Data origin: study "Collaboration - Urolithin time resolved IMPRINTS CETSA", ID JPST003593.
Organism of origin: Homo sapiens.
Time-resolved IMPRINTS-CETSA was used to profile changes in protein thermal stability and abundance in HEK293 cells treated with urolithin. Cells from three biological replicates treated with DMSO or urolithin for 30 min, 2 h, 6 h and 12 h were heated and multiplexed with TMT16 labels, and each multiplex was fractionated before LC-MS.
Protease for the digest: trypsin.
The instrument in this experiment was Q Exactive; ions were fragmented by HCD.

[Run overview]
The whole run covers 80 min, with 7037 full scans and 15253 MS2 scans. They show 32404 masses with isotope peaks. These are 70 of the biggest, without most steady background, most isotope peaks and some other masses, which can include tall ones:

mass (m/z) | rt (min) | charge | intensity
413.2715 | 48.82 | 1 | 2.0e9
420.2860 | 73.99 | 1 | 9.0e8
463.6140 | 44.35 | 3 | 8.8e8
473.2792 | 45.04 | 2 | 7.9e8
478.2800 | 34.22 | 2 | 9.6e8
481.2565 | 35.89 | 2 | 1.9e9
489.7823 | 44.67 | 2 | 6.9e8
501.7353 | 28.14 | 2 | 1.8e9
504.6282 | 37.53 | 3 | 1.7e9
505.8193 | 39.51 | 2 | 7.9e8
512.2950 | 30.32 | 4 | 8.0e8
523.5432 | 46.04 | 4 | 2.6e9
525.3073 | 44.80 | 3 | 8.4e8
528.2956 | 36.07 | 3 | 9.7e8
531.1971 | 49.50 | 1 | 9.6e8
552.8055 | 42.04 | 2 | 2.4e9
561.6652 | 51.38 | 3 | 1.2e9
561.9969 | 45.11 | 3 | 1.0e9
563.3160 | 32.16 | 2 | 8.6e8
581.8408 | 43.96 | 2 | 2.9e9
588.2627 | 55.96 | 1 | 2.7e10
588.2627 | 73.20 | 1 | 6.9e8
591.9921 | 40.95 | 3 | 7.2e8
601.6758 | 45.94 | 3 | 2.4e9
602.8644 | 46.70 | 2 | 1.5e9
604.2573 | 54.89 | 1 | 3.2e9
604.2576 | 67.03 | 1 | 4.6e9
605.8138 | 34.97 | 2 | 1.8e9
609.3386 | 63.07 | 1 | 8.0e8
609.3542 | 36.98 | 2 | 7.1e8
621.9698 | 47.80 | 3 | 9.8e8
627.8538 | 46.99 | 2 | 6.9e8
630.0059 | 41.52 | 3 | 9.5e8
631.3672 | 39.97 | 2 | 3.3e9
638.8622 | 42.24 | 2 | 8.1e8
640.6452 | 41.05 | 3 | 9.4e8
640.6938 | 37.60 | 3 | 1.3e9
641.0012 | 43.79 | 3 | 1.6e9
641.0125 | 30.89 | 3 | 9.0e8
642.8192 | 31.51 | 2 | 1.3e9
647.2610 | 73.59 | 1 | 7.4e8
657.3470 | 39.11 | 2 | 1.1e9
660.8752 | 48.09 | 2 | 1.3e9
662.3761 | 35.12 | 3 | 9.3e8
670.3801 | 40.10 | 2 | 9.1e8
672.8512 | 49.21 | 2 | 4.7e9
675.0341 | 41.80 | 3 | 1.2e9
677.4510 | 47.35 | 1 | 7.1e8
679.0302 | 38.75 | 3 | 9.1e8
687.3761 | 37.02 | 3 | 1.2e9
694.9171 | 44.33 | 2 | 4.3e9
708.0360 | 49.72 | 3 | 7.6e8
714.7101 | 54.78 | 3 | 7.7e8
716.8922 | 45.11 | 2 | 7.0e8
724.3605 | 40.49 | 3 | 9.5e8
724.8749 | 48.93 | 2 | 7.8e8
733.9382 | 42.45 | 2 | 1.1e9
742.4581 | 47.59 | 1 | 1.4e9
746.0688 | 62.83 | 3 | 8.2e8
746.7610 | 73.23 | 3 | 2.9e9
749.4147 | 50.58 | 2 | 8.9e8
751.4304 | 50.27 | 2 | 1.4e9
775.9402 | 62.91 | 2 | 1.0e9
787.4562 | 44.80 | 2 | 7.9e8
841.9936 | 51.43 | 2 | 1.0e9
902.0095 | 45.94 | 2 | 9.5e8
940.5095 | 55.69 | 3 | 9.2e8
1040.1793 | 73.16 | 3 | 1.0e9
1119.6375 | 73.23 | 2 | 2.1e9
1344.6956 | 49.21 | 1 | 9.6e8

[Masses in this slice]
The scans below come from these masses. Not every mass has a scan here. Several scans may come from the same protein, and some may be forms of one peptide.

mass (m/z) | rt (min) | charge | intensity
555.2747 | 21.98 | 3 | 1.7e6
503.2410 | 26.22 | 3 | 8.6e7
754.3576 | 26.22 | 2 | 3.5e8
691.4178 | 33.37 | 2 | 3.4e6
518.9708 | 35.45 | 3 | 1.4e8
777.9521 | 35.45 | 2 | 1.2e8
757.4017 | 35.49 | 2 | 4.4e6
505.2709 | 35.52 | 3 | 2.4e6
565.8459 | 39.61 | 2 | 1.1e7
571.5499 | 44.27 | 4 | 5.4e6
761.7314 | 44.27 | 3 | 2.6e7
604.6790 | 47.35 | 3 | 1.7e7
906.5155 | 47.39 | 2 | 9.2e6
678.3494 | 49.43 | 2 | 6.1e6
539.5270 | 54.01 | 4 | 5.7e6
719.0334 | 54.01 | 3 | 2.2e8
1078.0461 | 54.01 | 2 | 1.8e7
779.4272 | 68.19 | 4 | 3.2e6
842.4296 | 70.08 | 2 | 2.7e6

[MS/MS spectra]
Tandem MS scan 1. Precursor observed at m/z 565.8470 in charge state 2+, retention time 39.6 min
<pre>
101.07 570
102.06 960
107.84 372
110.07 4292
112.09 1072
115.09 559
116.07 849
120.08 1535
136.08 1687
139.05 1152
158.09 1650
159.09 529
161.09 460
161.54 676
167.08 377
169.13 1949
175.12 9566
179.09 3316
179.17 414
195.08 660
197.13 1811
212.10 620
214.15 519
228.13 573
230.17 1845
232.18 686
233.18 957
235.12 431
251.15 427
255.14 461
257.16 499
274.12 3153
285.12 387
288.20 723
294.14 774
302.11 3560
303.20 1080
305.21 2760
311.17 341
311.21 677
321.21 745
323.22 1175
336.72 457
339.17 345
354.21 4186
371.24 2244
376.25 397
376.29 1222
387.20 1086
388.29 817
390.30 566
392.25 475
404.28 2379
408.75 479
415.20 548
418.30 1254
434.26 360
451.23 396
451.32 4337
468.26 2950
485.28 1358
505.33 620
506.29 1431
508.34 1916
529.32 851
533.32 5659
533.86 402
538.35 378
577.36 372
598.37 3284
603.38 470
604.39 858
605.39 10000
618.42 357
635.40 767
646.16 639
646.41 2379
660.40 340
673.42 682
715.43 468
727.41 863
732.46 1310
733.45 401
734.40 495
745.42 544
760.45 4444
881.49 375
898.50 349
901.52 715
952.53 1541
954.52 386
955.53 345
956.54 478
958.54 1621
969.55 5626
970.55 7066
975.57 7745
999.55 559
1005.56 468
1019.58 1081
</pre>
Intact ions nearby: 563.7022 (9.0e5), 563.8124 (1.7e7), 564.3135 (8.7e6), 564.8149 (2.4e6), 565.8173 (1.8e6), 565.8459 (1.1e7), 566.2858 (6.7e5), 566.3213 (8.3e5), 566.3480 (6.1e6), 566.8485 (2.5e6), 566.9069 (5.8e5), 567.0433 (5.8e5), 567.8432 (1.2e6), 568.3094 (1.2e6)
Peak assignments:
y1: 175.12
y3: 371.24
y4: 485.28
y5: 598.37
y6: 727.41
b1: 404.28
b2: 533.32
b3: 646.41
b4: 760.45
y1-NH3: 158.09
y2-NH3: 257.16
y3-NH3: 354.21
y4-NH3: 468.26
a1: 376.29
a2: 505.33
a3: 618.42
a4: 732.46
internal NPV: 311.17
imm. E: 102.06
imm. R-NH3: 112.09
cleaved tag: 305.21
Plausible peptides:
- [+304.2071]-VEINPVR	0.98
Source protein: Sentrin-specific protease 6 (SENP6, Q9GZR1)

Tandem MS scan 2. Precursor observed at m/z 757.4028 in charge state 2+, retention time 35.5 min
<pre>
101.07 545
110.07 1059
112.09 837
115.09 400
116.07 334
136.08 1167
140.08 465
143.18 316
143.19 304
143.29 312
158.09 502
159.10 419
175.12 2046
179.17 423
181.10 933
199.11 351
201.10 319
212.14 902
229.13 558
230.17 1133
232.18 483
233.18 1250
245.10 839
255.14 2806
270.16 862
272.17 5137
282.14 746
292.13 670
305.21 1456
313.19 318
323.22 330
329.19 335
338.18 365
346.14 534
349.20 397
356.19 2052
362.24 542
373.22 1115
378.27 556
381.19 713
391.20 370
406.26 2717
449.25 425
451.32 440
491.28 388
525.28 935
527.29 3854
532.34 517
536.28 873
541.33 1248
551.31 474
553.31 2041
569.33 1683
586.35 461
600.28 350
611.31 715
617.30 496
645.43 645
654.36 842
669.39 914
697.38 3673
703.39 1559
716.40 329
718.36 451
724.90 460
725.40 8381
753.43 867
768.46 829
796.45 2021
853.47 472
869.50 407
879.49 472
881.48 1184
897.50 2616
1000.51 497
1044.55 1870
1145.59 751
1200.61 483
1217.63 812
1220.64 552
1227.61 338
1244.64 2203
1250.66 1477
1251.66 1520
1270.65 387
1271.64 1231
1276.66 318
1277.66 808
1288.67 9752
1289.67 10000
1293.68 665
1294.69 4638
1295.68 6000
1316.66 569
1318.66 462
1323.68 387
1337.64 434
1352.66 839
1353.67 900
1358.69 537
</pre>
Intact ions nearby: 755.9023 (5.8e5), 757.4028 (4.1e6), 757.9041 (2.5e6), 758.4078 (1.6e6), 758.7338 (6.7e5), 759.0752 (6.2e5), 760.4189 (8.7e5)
Peak assignments:
y1: 175.12
y2: 272.17
y3: 373.22
y5: 617.30
y6: 718.36
b1: 406.26
b2: 569.33
b3: 697.38
b4: 796.45
b5: 897.50
y1-NH3: 158.09
y2-NH3: 255.14
y3-NH3: 356.19
y5-CH4SO: 553.31
y5-NH3: 600.28
y6-CH4SO: 654.36
y7-CH4SO: 753.43
y8-CH4SO: 881.48
y9-CH4SO: 1044.55
b2-H2O: 551.31
b5-H2O: 879.49
a1: 378.27
a2: 541.33
a3: 669.39
a4: 768.46
a5: 869.50
prec-CH4SO++: 725.40
internal TPM[+15.9949]: 346.14
internal YQV: 391.20
imm. Q: 101.07
imm. R-NH3: 112.09
imm. Y: 136.08
cleaved tag: 305.21
Plausible peptides:
- [+304.2071]-TYQVTPM[+15.9949]TPR	0.99
Source protein: Disks large-associated protein 5 (DLGAP5, Q15398)

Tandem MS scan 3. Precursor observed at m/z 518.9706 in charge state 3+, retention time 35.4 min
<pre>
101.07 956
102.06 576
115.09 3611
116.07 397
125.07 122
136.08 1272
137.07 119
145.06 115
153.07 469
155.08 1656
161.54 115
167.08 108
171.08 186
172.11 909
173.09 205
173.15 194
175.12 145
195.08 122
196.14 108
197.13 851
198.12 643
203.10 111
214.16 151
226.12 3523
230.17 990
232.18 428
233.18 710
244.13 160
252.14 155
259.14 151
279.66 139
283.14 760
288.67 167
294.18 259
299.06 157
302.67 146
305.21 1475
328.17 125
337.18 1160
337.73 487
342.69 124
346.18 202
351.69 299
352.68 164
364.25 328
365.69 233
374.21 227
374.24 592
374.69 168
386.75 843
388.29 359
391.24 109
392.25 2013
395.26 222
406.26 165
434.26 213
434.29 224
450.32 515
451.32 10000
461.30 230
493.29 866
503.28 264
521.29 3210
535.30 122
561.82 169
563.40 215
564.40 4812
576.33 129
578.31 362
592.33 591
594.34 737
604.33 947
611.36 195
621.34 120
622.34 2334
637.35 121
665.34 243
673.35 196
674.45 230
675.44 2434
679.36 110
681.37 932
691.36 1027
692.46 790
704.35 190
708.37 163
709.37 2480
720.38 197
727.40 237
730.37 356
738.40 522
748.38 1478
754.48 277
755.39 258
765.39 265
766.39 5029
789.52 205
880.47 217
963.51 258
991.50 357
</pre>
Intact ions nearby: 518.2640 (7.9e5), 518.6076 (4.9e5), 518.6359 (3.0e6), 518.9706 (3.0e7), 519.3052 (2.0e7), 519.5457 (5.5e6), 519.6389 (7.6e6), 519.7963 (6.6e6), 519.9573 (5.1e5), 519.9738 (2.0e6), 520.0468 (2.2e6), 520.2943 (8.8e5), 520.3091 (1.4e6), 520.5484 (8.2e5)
Peak assignments:
y1: 451.32
y2: 564.40
y3: 692.46
y4: 789.52
y4++: 395.26
b1: 392.25
b2: 521.29
b3: 622.34
b4: 709.37
b5: 766.39
b7: 991.50
y1-NH3: 434.29
y3-H2O: 674.45
y3-NH3: 675.44
y4-NH3++: 386.75
b2-H2O: 503.28
b3-H2O: 604.33
b4-H2O: 691.36
b5-H2O: 748.38
a1: 364.25
a2: 493.29
a3: 594.34
a4: 681.37
a5: 738.40
a7: 963.51
internal SG: 145.06
internal GP: 155.08
internal PQ-CO: 198.12
internal PQ: 226.12
internal GPQ: 283.14
imm. Q: 101.07
imm. E: 102.06
cleaved tag: 305.21
Plausible peptides:
- [+304.2071]-SETSGPQIK[+304.2071]	0.99
Source protein: Nuclear migration protein nudC (NUDC, Q9Y266)

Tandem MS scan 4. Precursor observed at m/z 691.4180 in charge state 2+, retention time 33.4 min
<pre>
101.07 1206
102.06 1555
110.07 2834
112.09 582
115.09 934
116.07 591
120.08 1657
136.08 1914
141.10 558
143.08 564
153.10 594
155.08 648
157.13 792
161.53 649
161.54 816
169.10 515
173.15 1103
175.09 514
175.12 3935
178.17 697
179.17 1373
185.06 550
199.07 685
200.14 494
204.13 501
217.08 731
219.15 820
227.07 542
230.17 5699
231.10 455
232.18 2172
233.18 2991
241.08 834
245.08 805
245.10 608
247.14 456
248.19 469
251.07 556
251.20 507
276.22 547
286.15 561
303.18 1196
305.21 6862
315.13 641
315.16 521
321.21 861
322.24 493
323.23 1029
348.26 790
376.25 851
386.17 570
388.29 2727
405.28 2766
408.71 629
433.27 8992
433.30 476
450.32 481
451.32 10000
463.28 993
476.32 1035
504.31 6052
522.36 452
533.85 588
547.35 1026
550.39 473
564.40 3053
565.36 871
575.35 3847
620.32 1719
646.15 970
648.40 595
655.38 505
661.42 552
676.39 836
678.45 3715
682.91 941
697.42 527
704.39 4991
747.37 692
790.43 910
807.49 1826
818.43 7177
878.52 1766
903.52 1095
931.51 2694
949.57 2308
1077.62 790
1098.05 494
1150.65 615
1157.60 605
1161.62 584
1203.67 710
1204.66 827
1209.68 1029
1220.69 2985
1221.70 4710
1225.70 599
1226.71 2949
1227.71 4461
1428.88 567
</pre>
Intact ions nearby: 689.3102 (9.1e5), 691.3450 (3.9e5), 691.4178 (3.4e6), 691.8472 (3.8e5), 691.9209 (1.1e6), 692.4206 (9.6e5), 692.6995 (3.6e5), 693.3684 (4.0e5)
Peak assignments:
y1: 451.32
y2: 564.40
y3: 678.45
y4: 807.49
y5: 878.52
y6: 949.57
b1: 433.27
b2: 504.31
b3: 575.35
b4: 704.39
b5: 818.43
b6: 931.51
y3-NH3: 661.42
a1: 405.28
a2: 476.32
a3: 547.35
a4: 676.39
a5: 790.43
a6: 903.52
prec-NH3++: 682.91
internal AEN: 315.13
internal AAEN: 386.17
imm. Q: 101.07
imm. E: 102.06
cleaved tag: 305.21
Plausible peptides:
- [+304.2071]-QAAENIK[+304.2071]	0.99
Source protein: Acyl-protein thioesterase 1 (LYPLA1, O75608)

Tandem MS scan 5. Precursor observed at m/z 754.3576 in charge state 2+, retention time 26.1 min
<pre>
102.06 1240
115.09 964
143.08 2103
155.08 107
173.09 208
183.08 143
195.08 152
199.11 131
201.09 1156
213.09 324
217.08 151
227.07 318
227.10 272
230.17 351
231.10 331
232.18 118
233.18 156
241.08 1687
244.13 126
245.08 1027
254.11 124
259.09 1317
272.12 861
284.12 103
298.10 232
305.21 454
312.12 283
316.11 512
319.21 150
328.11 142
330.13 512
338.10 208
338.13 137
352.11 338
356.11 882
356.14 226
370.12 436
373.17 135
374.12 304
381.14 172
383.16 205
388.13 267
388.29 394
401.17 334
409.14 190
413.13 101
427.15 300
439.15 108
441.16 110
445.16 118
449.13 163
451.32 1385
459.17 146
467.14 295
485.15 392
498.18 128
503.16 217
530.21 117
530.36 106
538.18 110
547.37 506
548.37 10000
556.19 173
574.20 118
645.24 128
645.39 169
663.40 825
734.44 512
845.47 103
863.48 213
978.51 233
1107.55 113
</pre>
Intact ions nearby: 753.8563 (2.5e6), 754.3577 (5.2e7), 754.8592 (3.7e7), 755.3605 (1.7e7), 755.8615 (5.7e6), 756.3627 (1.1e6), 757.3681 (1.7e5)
Peak assignments:
y1: 451.32
y2: 548.37
y3: 663.40
y4: 734.44
y5: 863.48
y6: 978.51
y7: 1107.55
b2: 143.08
b3: 272.12
b4: 401.17
b5: 530.21
b6: 645.24
y2-H2O: 530.36
y3-H2O: 645.39
y5-H2O: 845.47
b3-H2O: 254.11
b4-H2O: 383.16
a2: 115.09
a3: 244.13
a4: 373.17
internal AE-CO: 173.09
internal AE-H2O: 183.08
internal AE: 201.09
internal DP: 213.09
internal ED-CO: 217.08
internal ED-H2O: 227.07
internal EE-CO: 231.10
internal EE-H2O: 241.08
internal ED: 245.08
internal EE: 259.09
internal ADP: 284.12
internal DEA-H2O: 298.10
internal AEE-H2O: 312.12
internal DEA: 316.11
internal AEE: 330.13
internal EED-H2O: 356.11
internal EEE-H2O: 370.12
internal EED: 374.12
internal EEE: 388.13
internal EDEA: 445.16
internal AEEE: 459.17
internal EEED: 503.16
imm. E: 102.06
cleaved tag: 305.21
Plausible peptides:
- AAEEEDEADPK[+304.2071]	0.99
Source protein: Parathymosin (PTMS, P20962)

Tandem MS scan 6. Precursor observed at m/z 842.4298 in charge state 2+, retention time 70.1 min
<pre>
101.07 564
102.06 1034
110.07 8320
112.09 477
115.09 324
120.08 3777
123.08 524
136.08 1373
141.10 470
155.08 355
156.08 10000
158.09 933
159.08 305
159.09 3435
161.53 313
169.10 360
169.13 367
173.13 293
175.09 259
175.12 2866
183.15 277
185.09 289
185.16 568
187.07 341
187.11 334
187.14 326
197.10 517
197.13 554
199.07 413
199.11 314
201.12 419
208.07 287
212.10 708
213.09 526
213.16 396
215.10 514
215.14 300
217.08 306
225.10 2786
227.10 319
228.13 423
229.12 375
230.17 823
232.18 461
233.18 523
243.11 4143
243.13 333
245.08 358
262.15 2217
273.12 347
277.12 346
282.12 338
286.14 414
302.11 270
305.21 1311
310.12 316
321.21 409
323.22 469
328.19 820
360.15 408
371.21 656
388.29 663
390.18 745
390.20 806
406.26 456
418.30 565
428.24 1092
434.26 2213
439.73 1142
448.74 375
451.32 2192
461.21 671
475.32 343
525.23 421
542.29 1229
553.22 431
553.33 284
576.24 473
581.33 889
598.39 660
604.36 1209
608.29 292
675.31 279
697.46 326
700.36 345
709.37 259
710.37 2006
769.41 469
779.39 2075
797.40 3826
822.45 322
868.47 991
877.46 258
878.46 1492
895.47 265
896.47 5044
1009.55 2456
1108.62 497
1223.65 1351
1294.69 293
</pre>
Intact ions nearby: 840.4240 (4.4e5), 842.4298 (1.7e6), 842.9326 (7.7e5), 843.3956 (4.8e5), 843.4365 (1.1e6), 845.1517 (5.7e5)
Peak assignments:
y1: 156.08
y2: 243.11
y3: 390.18
y4: 461.21
y5: 576.24
y6: 675.31
b1: 434.26
b2: 581.33
b3: 710.37
b4: 797.40
b5: 896.47
b6: 1009.55
b7: 1108.62
b8: 1223.65
b9: 1294.69
y2-H2O: 225.10
b4-H2O: 779.39
b5-H2O: 878.46
a1: 406.26
a2: 553.33
a4: 769.41
a5: 868.47
internal DA-CO: 159.08
internal SV-H2O: 169.10
internal VL-CO: 185.16
internal DA: 187.07
internal SV: 187.11
internal ES-H2O: 199.07
internal VL: 213.16
internal VD: 215.10
internal ES: 217.08
internal FE: 277.12
internal VDA: 286.14
internal LVD: 328.19
imm. E: 102.06
imm. H: 110.07
imm. F: 120.08
cleaved tag: 305.21
Plausible peptides:
- [+304.2071]-EFESVLVDAFSH	0.99
Source protein: Regulation of nuclear pre-mRNA domain-containing protein 1B (RPRD1B, Q9NQG5)

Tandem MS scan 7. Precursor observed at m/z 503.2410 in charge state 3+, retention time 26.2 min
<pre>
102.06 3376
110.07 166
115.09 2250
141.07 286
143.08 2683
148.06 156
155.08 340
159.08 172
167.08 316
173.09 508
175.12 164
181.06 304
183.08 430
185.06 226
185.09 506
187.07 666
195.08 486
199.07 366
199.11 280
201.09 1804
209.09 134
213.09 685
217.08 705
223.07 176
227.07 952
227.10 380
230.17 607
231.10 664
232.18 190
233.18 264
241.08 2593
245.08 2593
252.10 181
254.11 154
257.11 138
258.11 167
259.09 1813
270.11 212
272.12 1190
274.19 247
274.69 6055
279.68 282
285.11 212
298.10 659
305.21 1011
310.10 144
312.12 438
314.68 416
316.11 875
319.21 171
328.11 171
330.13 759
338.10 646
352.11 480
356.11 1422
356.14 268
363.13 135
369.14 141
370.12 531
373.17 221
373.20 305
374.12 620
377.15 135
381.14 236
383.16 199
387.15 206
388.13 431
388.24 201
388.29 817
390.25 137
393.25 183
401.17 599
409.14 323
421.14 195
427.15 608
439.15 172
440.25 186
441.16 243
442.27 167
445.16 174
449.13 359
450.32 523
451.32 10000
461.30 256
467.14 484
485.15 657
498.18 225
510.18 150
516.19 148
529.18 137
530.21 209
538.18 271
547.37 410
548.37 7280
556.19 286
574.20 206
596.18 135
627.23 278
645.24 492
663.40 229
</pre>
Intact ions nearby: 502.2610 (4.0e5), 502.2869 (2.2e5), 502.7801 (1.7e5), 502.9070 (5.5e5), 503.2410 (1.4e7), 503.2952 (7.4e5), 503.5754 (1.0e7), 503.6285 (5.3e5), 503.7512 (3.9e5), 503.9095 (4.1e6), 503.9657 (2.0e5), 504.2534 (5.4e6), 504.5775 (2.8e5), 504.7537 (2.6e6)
Same neutral mass as scan 5, in a different charge state and at about the same time. Shared peaks include that scan's b2, b3, b4, b5, b6, y1, y2 and y3.
Peak assignments:
y1: 451.32
y2: 548.37
y2++: 274.69
y3: 663.40
b2: 143.08
b3: 272.12
b4: 401.17
b5: 530.21
b6: 645.24
b3-H2O: 254.11
b4-H2O: 383.16
b6-H2O: 627.23
a2: 115.09
a4: 373.17
internal AD-CO: 159.08
internal AE-CO: 173.09
internal AE-H2O: 183.08
internal DP-CO: 185.09
internal AD: 187.07
internal AE: 201.09
internal DP: 213.09
internal ED-CO: 217.08
internal ED-H2O: 227.07
internal EE-CO: 231.10
internal EE-H2O: 241.08
internal ED: 245.08
internal EE: 259.09
internal DEA-H2O: 298.10
internal AEE-H2O: 312.12
internal DEA: 316.11
internal AEE: 330.13
internal EED-H2O: 356.11
internal EEE-H2O: 370.12
internal EED: 374.12
internal EEE: 388.13
internal EDEA: 445.16
imm. E: 102.06
cleaved tag: 305.21
Plausible peptides:
- AAEEEDEADPK[+304.2071]	0.99
Source protein: Parathymosin (PTMS, P20962)

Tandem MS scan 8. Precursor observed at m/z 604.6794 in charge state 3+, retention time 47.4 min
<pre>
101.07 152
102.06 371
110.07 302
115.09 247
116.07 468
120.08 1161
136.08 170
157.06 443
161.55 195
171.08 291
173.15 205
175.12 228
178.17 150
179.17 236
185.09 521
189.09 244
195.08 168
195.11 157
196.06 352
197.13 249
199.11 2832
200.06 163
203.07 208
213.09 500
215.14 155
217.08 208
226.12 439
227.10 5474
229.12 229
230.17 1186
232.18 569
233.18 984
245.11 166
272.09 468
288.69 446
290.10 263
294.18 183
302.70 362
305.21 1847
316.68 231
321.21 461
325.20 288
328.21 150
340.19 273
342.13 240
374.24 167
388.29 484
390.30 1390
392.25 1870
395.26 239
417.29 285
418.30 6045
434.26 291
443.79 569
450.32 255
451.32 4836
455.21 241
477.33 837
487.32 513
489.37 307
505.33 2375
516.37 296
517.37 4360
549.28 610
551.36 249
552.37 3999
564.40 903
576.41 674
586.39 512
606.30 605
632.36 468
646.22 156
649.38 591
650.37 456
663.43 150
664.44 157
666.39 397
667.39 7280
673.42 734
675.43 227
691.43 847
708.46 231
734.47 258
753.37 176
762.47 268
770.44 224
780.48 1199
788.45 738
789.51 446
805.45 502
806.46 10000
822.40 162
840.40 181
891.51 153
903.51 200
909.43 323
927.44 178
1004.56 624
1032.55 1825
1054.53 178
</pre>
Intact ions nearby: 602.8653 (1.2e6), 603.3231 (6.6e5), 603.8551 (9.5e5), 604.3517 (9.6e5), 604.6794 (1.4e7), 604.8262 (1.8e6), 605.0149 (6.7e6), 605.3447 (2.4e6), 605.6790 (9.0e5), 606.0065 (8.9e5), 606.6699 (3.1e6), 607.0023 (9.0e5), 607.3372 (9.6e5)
Peak assignments:
y1: 451.32
y2: 552.37
y3: 667.39
y4: 780.48
b1: 418.30
b2: 517.37
b4: 691.43
b5: 806.46
b6: 903.51
b7: 1032.55
y3-H2O: 649.38
y3-NH3: 650.37
y3-H2O++: 325.20
y4-H2O: 762.47
y5-H2O: 891.51
b3-H2O: 586.39
b4-H2O: 673.42
b5-H2O: 788.45
a1: 390.30
a2: 489.37
a3: 576.41
a4: 663.43
a7: 1004.56
internal DP-CO: 185.09
internal N[+0.9840]T-CO: 189.09
internal PE-CO: 199.11
internal SD: 203.07
internal DP: 213.09
internal N[+0.9840]T: 217.08
internal PE: 227.10
internal IN[+0.9840]: 229.12
internal SSD-H2O: 272.09
internal SSD: 290.10
internal PEI: 340.19
internal DPE: 342.13
internal DPEI: 455.21
imm. E: 102.06
cleaved tag: 305.21
Plausible peptides:
- [+304.2071]-LVSSDPEIN[+0.9840]TK[+304.2071]	0.99
Source protein: Nuclear migration protein nudC (NUDC, Q9Y266)

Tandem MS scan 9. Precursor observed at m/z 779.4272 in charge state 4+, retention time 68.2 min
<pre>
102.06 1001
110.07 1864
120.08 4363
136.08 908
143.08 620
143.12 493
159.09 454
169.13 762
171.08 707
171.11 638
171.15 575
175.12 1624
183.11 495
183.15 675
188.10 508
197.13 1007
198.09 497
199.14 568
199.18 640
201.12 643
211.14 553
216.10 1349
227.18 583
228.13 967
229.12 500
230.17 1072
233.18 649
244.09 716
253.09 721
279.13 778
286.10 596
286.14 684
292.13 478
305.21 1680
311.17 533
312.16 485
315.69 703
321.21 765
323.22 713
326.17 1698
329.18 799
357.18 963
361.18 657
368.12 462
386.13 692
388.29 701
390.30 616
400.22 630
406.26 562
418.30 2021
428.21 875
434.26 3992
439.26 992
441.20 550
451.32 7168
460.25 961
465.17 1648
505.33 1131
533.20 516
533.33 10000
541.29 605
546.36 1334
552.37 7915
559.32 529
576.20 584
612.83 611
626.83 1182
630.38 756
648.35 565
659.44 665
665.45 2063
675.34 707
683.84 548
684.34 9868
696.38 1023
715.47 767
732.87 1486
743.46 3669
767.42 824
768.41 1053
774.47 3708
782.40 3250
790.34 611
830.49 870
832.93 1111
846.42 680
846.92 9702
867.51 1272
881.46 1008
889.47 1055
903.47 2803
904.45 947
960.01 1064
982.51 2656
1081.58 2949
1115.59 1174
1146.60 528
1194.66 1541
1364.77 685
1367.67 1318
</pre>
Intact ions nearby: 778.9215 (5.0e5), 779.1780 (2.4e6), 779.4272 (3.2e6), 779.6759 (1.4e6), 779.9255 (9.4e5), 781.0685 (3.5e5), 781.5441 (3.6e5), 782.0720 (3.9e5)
Peak assignments:
y1: 451.32
y2: 552.37
y3: 665.45
y5: 867.51
y5++: 434.26
b1: 418.30
b2: 546.36
b3: 659.44
b4: 774.47
b7: 1115.59
b8++: 626.83
b9: 1367.67
b9++: 684.34
b10++: 732.87
b11++: 782.40
b12++: 846.92
b13++: 903.47
b14++: 960.01
b9-H2O++: 675.34
a1: 390.30
internal PV-CO: 169.13
internal NT-CO: 188.10
internal PV: 197.13
internal NT-H2O: 198.09
internal II-CO: 199.18
internal LD-CO: 201.12
internal NT: 216.10
internal II: 227.18
internal LN: 228.13
internal LD: 229.12
internal DH: 253.09
internal LNT-H2O: 311.17
internal DPV: 312.16
internal PVE: 326.17
internal LNT: 329.18
internal QLD: 357.18
internal DHD: 368.12
internal PVEI: 439.26
internal DPVE: 441.20
internal PDHD: 465.17
imm. E: 102.06
imm. H: 110.07
cleaved tag: 305.21
Plausible peptides:
- [+304.2071]-IQLDEPDHDPVEIILNTSDLTK[+304.2071] with an M+1 precursor	0.99
Source protein: Sentrin-specific protease 6 (SENP6, Q9GZR1)

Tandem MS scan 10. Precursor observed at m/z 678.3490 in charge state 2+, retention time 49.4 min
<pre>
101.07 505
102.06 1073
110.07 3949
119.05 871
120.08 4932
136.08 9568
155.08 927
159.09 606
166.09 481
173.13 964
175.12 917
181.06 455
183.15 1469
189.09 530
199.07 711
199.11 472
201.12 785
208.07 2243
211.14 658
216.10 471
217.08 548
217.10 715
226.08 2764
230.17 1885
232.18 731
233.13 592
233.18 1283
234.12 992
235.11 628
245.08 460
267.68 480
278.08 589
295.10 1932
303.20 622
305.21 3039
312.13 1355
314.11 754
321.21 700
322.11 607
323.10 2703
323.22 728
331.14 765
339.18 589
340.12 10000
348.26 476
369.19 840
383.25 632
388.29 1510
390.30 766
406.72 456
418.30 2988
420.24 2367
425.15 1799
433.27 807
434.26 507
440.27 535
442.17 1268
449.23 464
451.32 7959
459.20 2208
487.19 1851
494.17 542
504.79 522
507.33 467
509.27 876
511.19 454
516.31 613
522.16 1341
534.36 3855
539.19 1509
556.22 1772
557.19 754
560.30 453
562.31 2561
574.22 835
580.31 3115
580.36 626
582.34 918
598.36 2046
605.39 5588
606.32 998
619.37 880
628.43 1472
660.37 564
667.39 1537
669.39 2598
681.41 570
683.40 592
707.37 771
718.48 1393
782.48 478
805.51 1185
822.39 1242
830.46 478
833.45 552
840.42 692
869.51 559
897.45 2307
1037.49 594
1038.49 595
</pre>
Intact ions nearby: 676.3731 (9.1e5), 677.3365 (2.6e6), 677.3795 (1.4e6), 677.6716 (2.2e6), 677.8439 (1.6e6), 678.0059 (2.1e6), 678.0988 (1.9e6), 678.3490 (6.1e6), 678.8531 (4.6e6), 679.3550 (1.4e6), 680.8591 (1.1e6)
Peak assignments: -
Plausible peptides: no reliable match

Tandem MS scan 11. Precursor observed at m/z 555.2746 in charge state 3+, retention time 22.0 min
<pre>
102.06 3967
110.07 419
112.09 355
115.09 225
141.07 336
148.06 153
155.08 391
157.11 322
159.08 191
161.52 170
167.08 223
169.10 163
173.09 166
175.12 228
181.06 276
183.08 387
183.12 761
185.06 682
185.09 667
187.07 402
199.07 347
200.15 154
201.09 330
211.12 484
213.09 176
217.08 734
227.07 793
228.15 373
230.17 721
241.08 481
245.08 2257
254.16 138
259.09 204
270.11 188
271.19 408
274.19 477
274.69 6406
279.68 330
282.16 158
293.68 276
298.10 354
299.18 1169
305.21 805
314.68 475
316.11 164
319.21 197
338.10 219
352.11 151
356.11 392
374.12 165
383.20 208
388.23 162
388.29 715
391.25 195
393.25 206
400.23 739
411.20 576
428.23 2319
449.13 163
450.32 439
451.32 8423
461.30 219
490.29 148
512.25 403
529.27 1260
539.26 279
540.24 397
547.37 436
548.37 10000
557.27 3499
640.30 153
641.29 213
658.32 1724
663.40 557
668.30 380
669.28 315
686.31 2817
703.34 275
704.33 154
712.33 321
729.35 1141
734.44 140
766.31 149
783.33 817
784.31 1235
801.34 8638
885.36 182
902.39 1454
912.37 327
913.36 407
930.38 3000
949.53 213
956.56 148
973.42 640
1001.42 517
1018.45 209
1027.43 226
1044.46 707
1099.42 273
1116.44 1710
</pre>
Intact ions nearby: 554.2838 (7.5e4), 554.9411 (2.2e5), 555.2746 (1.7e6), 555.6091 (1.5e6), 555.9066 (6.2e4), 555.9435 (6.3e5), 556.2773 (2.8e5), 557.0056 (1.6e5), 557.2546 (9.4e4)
Relative to scan 7, this peptide measures about 156.10 Da heavier. Recurring here: scan 7's y1, y2, y2++ and y3. Shifted by that mass: scan 7's b2 to 299.18 (b3 here), b3 to 428.23 (b4 here), b4 to 557.27 (b5 here), b5 to 686.31 (b6 here), b6 to 801.34 (b7 here).
Peak assignments:
y1: 451.32
y2: 548.37
y2++: 274.69
y3: 663.40
y4: 734.44
b2: 228.15
b3: 299.18
b4: 428.23
b5: 557.27
b6: 686.31
b7: 801.34
b8: 930.38
b9: 1001.42
b10: 1116.44
b2-NH3: 211.12
b3-NH3: 282.16
b4-NH3: 411.20
b5-H2O: 539.26
b5-NH3: 540.24
b6-H2O: 668.30
b6-NH3: 669.28
b7-H2O: 783.33
b7-NH3: 784.31
b8-H2O: 912.37
b8-NH3: 913.36
b10-NH3: 1099.42
a2: 200.15
a3: 271.19
a4: 400.23
a5: 529.27
a6: 658.32
a8: 902.39
a9: 973.42
internal AD-CO: 159.08
internal AE-CO: 173.09
internal AE-H2O: 183.08
internal DP-CO: 185.09
internal AD: 187.07
internal AE: 201.09
internal DP: 213.09
internal ED-CO: 217.08
internal ED-H2O: 227.07
internal EE-H2O: 241.08
internal ED: 245.08
internal EE: 259.09
internal DEA-H2O: 298.10
internal DEA: 316.11
internal EED-H2O: 356.11
internal EED: 374.12
imm. E: 102.06
imm. R-NH3: 112.09
cleaved tag: 305.21
Plausible peptides:
- RAAEEEDEADPK[+304.2071]	0.99
Source protein: Parathymosin (PTMS, P20962)

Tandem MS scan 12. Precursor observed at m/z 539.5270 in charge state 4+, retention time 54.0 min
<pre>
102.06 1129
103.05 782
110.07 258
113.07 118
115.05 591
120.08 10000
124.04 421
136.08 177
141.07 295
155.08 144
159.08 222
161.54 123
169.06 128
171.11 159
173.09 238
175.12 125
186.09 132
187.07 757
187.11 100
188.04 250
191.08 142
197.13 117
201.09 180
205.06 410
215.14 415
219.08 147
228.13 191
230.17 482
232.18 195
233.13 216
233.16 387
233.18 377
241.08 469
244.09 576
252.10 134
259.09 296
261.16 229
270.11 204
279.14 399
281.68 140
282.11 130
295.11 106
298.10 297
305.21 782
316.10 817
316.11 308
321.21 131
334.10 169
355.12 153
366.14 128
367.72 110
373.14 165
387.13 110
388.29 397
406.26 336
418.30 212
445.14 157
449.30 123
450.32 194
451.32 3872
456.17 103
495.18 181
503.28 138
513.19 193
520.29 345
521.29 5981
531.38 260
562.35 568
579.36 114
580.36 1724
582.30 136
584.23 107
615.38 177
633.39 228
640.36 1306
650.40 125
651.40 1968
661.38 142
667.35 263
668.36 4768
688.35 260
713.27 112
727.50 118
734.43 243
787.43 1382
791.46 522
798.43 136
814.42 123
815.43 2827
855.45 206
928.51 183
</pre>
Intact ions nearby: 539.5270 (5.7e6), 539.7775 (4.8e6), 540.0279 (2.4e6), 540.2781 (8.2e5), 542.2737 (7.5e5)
Peak assignments:
y1: 451.32
y2: 580.36
y3: 651.40
y4: 798.43
y5: 855.45
b1: 406.26
b2: 521.29
b3: 668.36
b4: 815.43
b5: 928.51
y2-H2O: 562.35
y2-H2O++: 281.68
y3-H2O: 633.39
y4-CH4SO: 734.43
y5-CH4SO: 791.46
b2-H2O: 503.28
a3: 640.36
a4: 787.43
internal GG: 115.05
internal GE-CO: 159.08
internal GE-H2O: 169.06
internal IG: 171.11
internal AE-CO: 173.09
internal GE: 187.07
internal M[+15.9949]A-CO: 191.08
internal AE: 201.09
internal GM[+15.9949]: 205.06
internal M[+15.9949]A: 219.08
internal IGG: 228.13
internal FI-CO: 233.16
internal EE-H2O: 241.08
internal GGE: 244.09
internal EE: 259.09
internal FI: 261.16
internal GEE-H2O: 298.10
internal EGM[+15.9949]-H2O: 316.10
internal GEE: 316.11
internal EGM[+15.9949]: 334.10
internal GGEE: 373.14
imm. E: 102.06
imm. F: 120.08
cleaved tag: 305.21
Plausible peptides:
- [+304.2071]-TDFFIGGEEGM[+15.9949]AEK[+304.2071]	0.99
Source protein: Nuclear migration protein nudC (NUDC, Q9Y266)

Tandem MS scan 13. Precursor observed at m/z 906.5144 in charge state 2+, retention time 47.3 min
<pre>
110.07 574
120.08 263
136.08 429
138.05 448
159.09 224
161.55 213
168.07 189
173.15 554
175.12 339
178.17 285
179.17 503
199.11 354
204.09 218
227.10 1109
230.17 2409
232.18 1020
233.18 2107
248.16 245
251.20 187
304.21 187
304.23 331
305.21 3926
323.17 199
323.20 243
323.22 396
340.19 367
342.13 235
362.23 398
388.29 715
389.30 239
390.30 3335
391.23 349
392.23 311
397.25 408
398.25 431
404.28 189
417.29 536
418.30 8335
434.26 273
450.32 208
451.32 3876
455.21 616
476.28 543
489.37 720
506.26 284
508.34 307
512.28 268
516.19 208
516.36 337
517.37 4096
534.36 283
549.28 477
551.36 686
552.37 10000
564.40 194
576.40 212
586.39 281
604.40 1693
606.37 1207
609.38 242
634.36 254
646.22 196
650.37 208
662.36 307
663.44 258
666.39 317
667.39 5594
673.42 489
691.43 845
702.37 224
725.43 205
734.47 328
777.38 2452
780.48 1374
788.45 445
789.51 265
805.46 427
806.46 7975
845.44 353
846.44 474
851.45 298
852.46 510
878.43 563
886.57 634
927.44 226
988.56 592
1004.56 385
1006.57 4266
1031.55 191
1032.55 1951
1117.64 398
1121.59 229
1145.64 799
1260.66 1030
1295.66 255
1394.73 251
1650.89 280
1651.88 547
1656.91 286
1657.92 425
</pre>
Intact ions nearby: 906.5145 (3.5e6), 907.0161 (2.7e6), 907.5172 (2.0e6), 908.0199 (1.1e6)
The same neutral mass as scan 8, at another charge and at about the same time. The peaks in common include that scan's b2, b4, b5, b7, y1, y2, y3 and y4.
Peak assignments:
y1: 451.32
y2: 552.37
y3: 667.39
y4: 780.48
y6: 1006.57
y7: 1121.59
y9: 1295.66
y10: 1394.73
b1: 418.30
b2: 517.37
b3: 604.40
b4: 691.43
b5: 806.46
b7: 1032.55
b8: 1145.64
b9: 1260.66
y2-H2O: 534.36
y3-NH3: 650.37
y6-H2O: 988.56
b3-H2O: 586.39
b4-H2O: 673.42
b5-H2O: 788.45
a1: 390.30
a2: 489.37
a3: 576.40
a4: 663.44
a7: 1004.56
a8: 1117.64
internal PE-CO: 199.11
internal PE: 227.10
internal PEI: 340.19
internal DPE: 342.13
internal DPEI: 455.21
cleaved tag: 305.21
Plausible peptides:
- [+304.2071]-LVSSDPEIN[+0.9840]TK[+304.2071]	0.99
Source protein: Nuclear migration protein nudC (NUDC, Q9Y266)

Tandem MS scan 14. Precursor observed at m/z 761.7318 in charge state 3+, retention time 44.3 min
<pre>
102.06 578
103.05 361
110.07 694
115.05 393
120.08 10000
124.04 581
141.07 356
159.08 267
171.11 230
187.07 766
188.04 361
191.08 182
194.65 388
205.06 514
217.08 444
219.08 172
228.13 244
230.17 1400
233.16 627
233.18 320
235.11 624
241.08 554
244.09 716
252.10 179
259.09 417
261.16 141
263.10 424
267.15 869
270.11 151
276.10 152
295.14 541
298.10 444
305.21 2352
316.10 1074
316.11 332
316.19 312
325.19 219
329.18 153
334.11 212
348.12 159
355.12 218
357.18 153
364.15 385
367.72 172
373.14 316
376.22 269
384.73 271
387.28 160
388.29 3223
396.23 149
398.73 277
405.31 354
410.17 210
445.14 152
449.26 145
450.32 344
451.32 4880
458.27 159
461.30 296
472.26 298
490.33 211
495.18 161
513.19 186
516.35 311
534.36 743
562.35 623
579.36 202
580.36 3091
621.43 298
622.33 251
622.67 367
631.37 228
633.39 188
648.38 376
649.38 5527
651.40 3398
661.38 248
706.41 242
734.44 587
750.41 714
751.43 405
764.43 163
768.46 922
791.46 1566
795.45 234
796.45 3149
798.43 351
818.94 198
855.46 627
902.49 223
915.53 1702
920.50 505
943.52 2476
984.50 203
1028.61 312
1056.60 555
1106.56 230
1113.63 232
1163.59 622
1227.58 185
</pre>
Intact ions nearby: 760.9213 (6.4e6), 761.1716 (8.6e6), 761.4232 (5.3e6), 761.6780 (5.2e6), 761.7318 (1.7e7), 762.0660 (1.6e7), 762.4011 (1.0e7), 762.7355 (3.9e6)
Relative to scan 12, this peptide measures about 128.09 Da heavier. Shared peaks include that scan's y1, y2, y3, y4 and y5. Moved by the same mass: that scan's b1 to 534.36 (b2 here), b2 to 649.38 (b3 here), b3 to 796.45 (b4 here), b4 to 943.52 (b5 here), b5 to 1056.60 (b6 here).
Peak assignments:
y1: 451.32
y2: 580.36
y3: 651.40
y4: 798.43
y5: 855.46
y6: 984.50
y9: 1227.58
b2: 534.36
b3: 649.38
b3++: 325.19
b4: 796.45
b4++: 398.73
b5: 943.52
b5++: 472.26
b6: 1056.60
b7: 1113.63
y2-H2O: 562.35
y3-H2O: 633.39
y4-CH4SO: 734.44
y5-CH4SO: 791.46
y6-CH4SO: 920.50
y8-CH4SO: 1106.56
y9-CH4SO: 1163.59
b2-H2O: 516.35
b3-H2O: 631.37
b3-H2O++: 316.19
a1: 405.31
a4: 768.46
a5: 915.53
a6: 1028.61
internal GG: 115.05
internal GE-CO: 159.08
internal IG: 171.11
internal GE: 187.07
internal M[+15.9949]A-CO: 191.08
internal GM[+15.9949]: 205.06
internal TD: 217.08
internal M[+15.9949]A: 219.08
internal IGG: 228.13
internal FI-CO: 233.16
internal DF-CO: 235.11
internal EE-H2O: 241.08
internal GGE: 244.09
internal EE: 259.09
internal FI: 261.16
internal DF: 263.10
internal FF-CO: 267.15
internal GM[+15.9949]A: 276.10
internal FF: 295.14
internal GEE-H2O: 298.10
internal EGM[+15.9949]-H2O: 316.10
internal GEE: 316.11
internal EGM[+15.9949]: 334.11
internal M[+15.9949]AE: 348.12
internal IGGE: 357.18
internal TDF: 364.15
internal GGEE: 373.14
internal DFF: 410.17
imm. E: 102.06
imm. F: 120.08
cleaved tag: 305.21
Plausible peptides:
- K[+304.2071]TDFFIGGEEGM[+15.9949]AEK[+304.2071]	0.98
Source protein: Nuclear migration protein nudC (NUDC, Q9Y266)

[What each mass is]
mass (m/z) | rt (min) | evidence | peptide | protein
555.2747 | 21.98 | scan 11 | RAAEEEDEADPK[+304.2071] | PTMS
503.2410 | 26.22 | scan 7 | AAEEEDEADPK[+304.2071] | PTMS
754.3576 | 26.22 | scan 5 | AAEEEDEADPK[+304.2071] | PTMS
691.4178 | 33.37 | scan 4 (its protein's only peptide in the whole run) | [+304.2071]-QAAENIK[+304.2071] | LYPLA1 (rests on one peptide)
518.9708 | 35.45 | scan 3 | [+304.2071]-SETSGPQIK[+304.2071] | NUDC
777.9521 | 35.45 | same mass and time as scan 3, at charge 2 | [+304.2071]-SETSGPQIK[+304.2071] | NUDC
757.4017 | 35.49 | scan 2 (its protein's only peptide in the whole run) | [+304.2071]-TYQVTPM[+15.9949]TPR | DLGAP5 (rests on one peptide)
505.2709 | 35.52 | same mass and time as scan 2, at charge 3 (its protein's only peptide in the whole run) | [+304.2071]-TYQVTPM[+15.9949]TPR | DLGAP5 (rests on one peptide)
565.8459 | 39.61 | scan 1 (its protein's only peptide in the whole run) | [+304.2071]-VEINPVR | SENP6 (rests on one peptide)
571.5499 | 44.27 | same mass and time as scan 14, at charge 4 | K[+304.2071]TDFFIGGEEGM[+15.9949]AEK[+304.2071] | NUDC
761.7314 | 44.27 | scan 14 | K[+304.2071]TDFFIGGEEGM[+15.9949]AEK[+304.2071] | NUDC
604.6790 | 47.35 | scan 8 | [+304.2071]-LVSSDPEIN[+0.9840]TK[+304.2071] | NUDC
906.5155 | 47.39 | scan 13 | [+304.2071]-LVSSDPEIN[+0.9840]TK[+304.2071] | NUDC
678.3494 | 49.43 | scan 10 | unassigned | -
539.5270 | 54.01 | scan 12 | [+304.2071]-TDFFIGGEEGM[+15.9949]AEK[+304.2071] | NUDC
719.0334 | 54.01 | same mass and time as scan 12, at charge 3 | [+304.2071]-TDFFIGGEEGM[+15.9949]AEK[+304.2071] | NUDC
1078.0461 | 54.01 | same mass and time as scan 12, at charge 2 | [+304.2071]-TDFFIGGEEGM[+15.9949]AEK[+304.2071] | NUDC
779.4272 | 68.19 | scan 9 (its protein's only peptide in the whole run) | [+304.2071]-IQLDEPDHDPVEIILNTSDLTK[+304.2071] with an M+1 precursor | SENP6 (rests on one peptide)
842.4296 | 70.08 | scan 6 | [+304.2071]-EFESVLVDAFSH | RPRD1B

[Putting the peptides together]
- Scans 1 and 9: 2 peptides of Sentrin-specific protease 6 (SENP6, Q9GZR1). These scans cover residues 170-176 and 472-493 of its 1112 residues.
- Scans 3, 8, 12, 13 and 14: 4 peptides of Nuclear migration protein nudC (NUDC, Q9Y266). These scans cover residues 39-53, 97-105 and 257-267 of its 331 residues.
- Scans 5, 7 and 11: 2 peptides of Parathymosin (PTMS, P20962). These scans cover residues 81-92 of its 102 residues.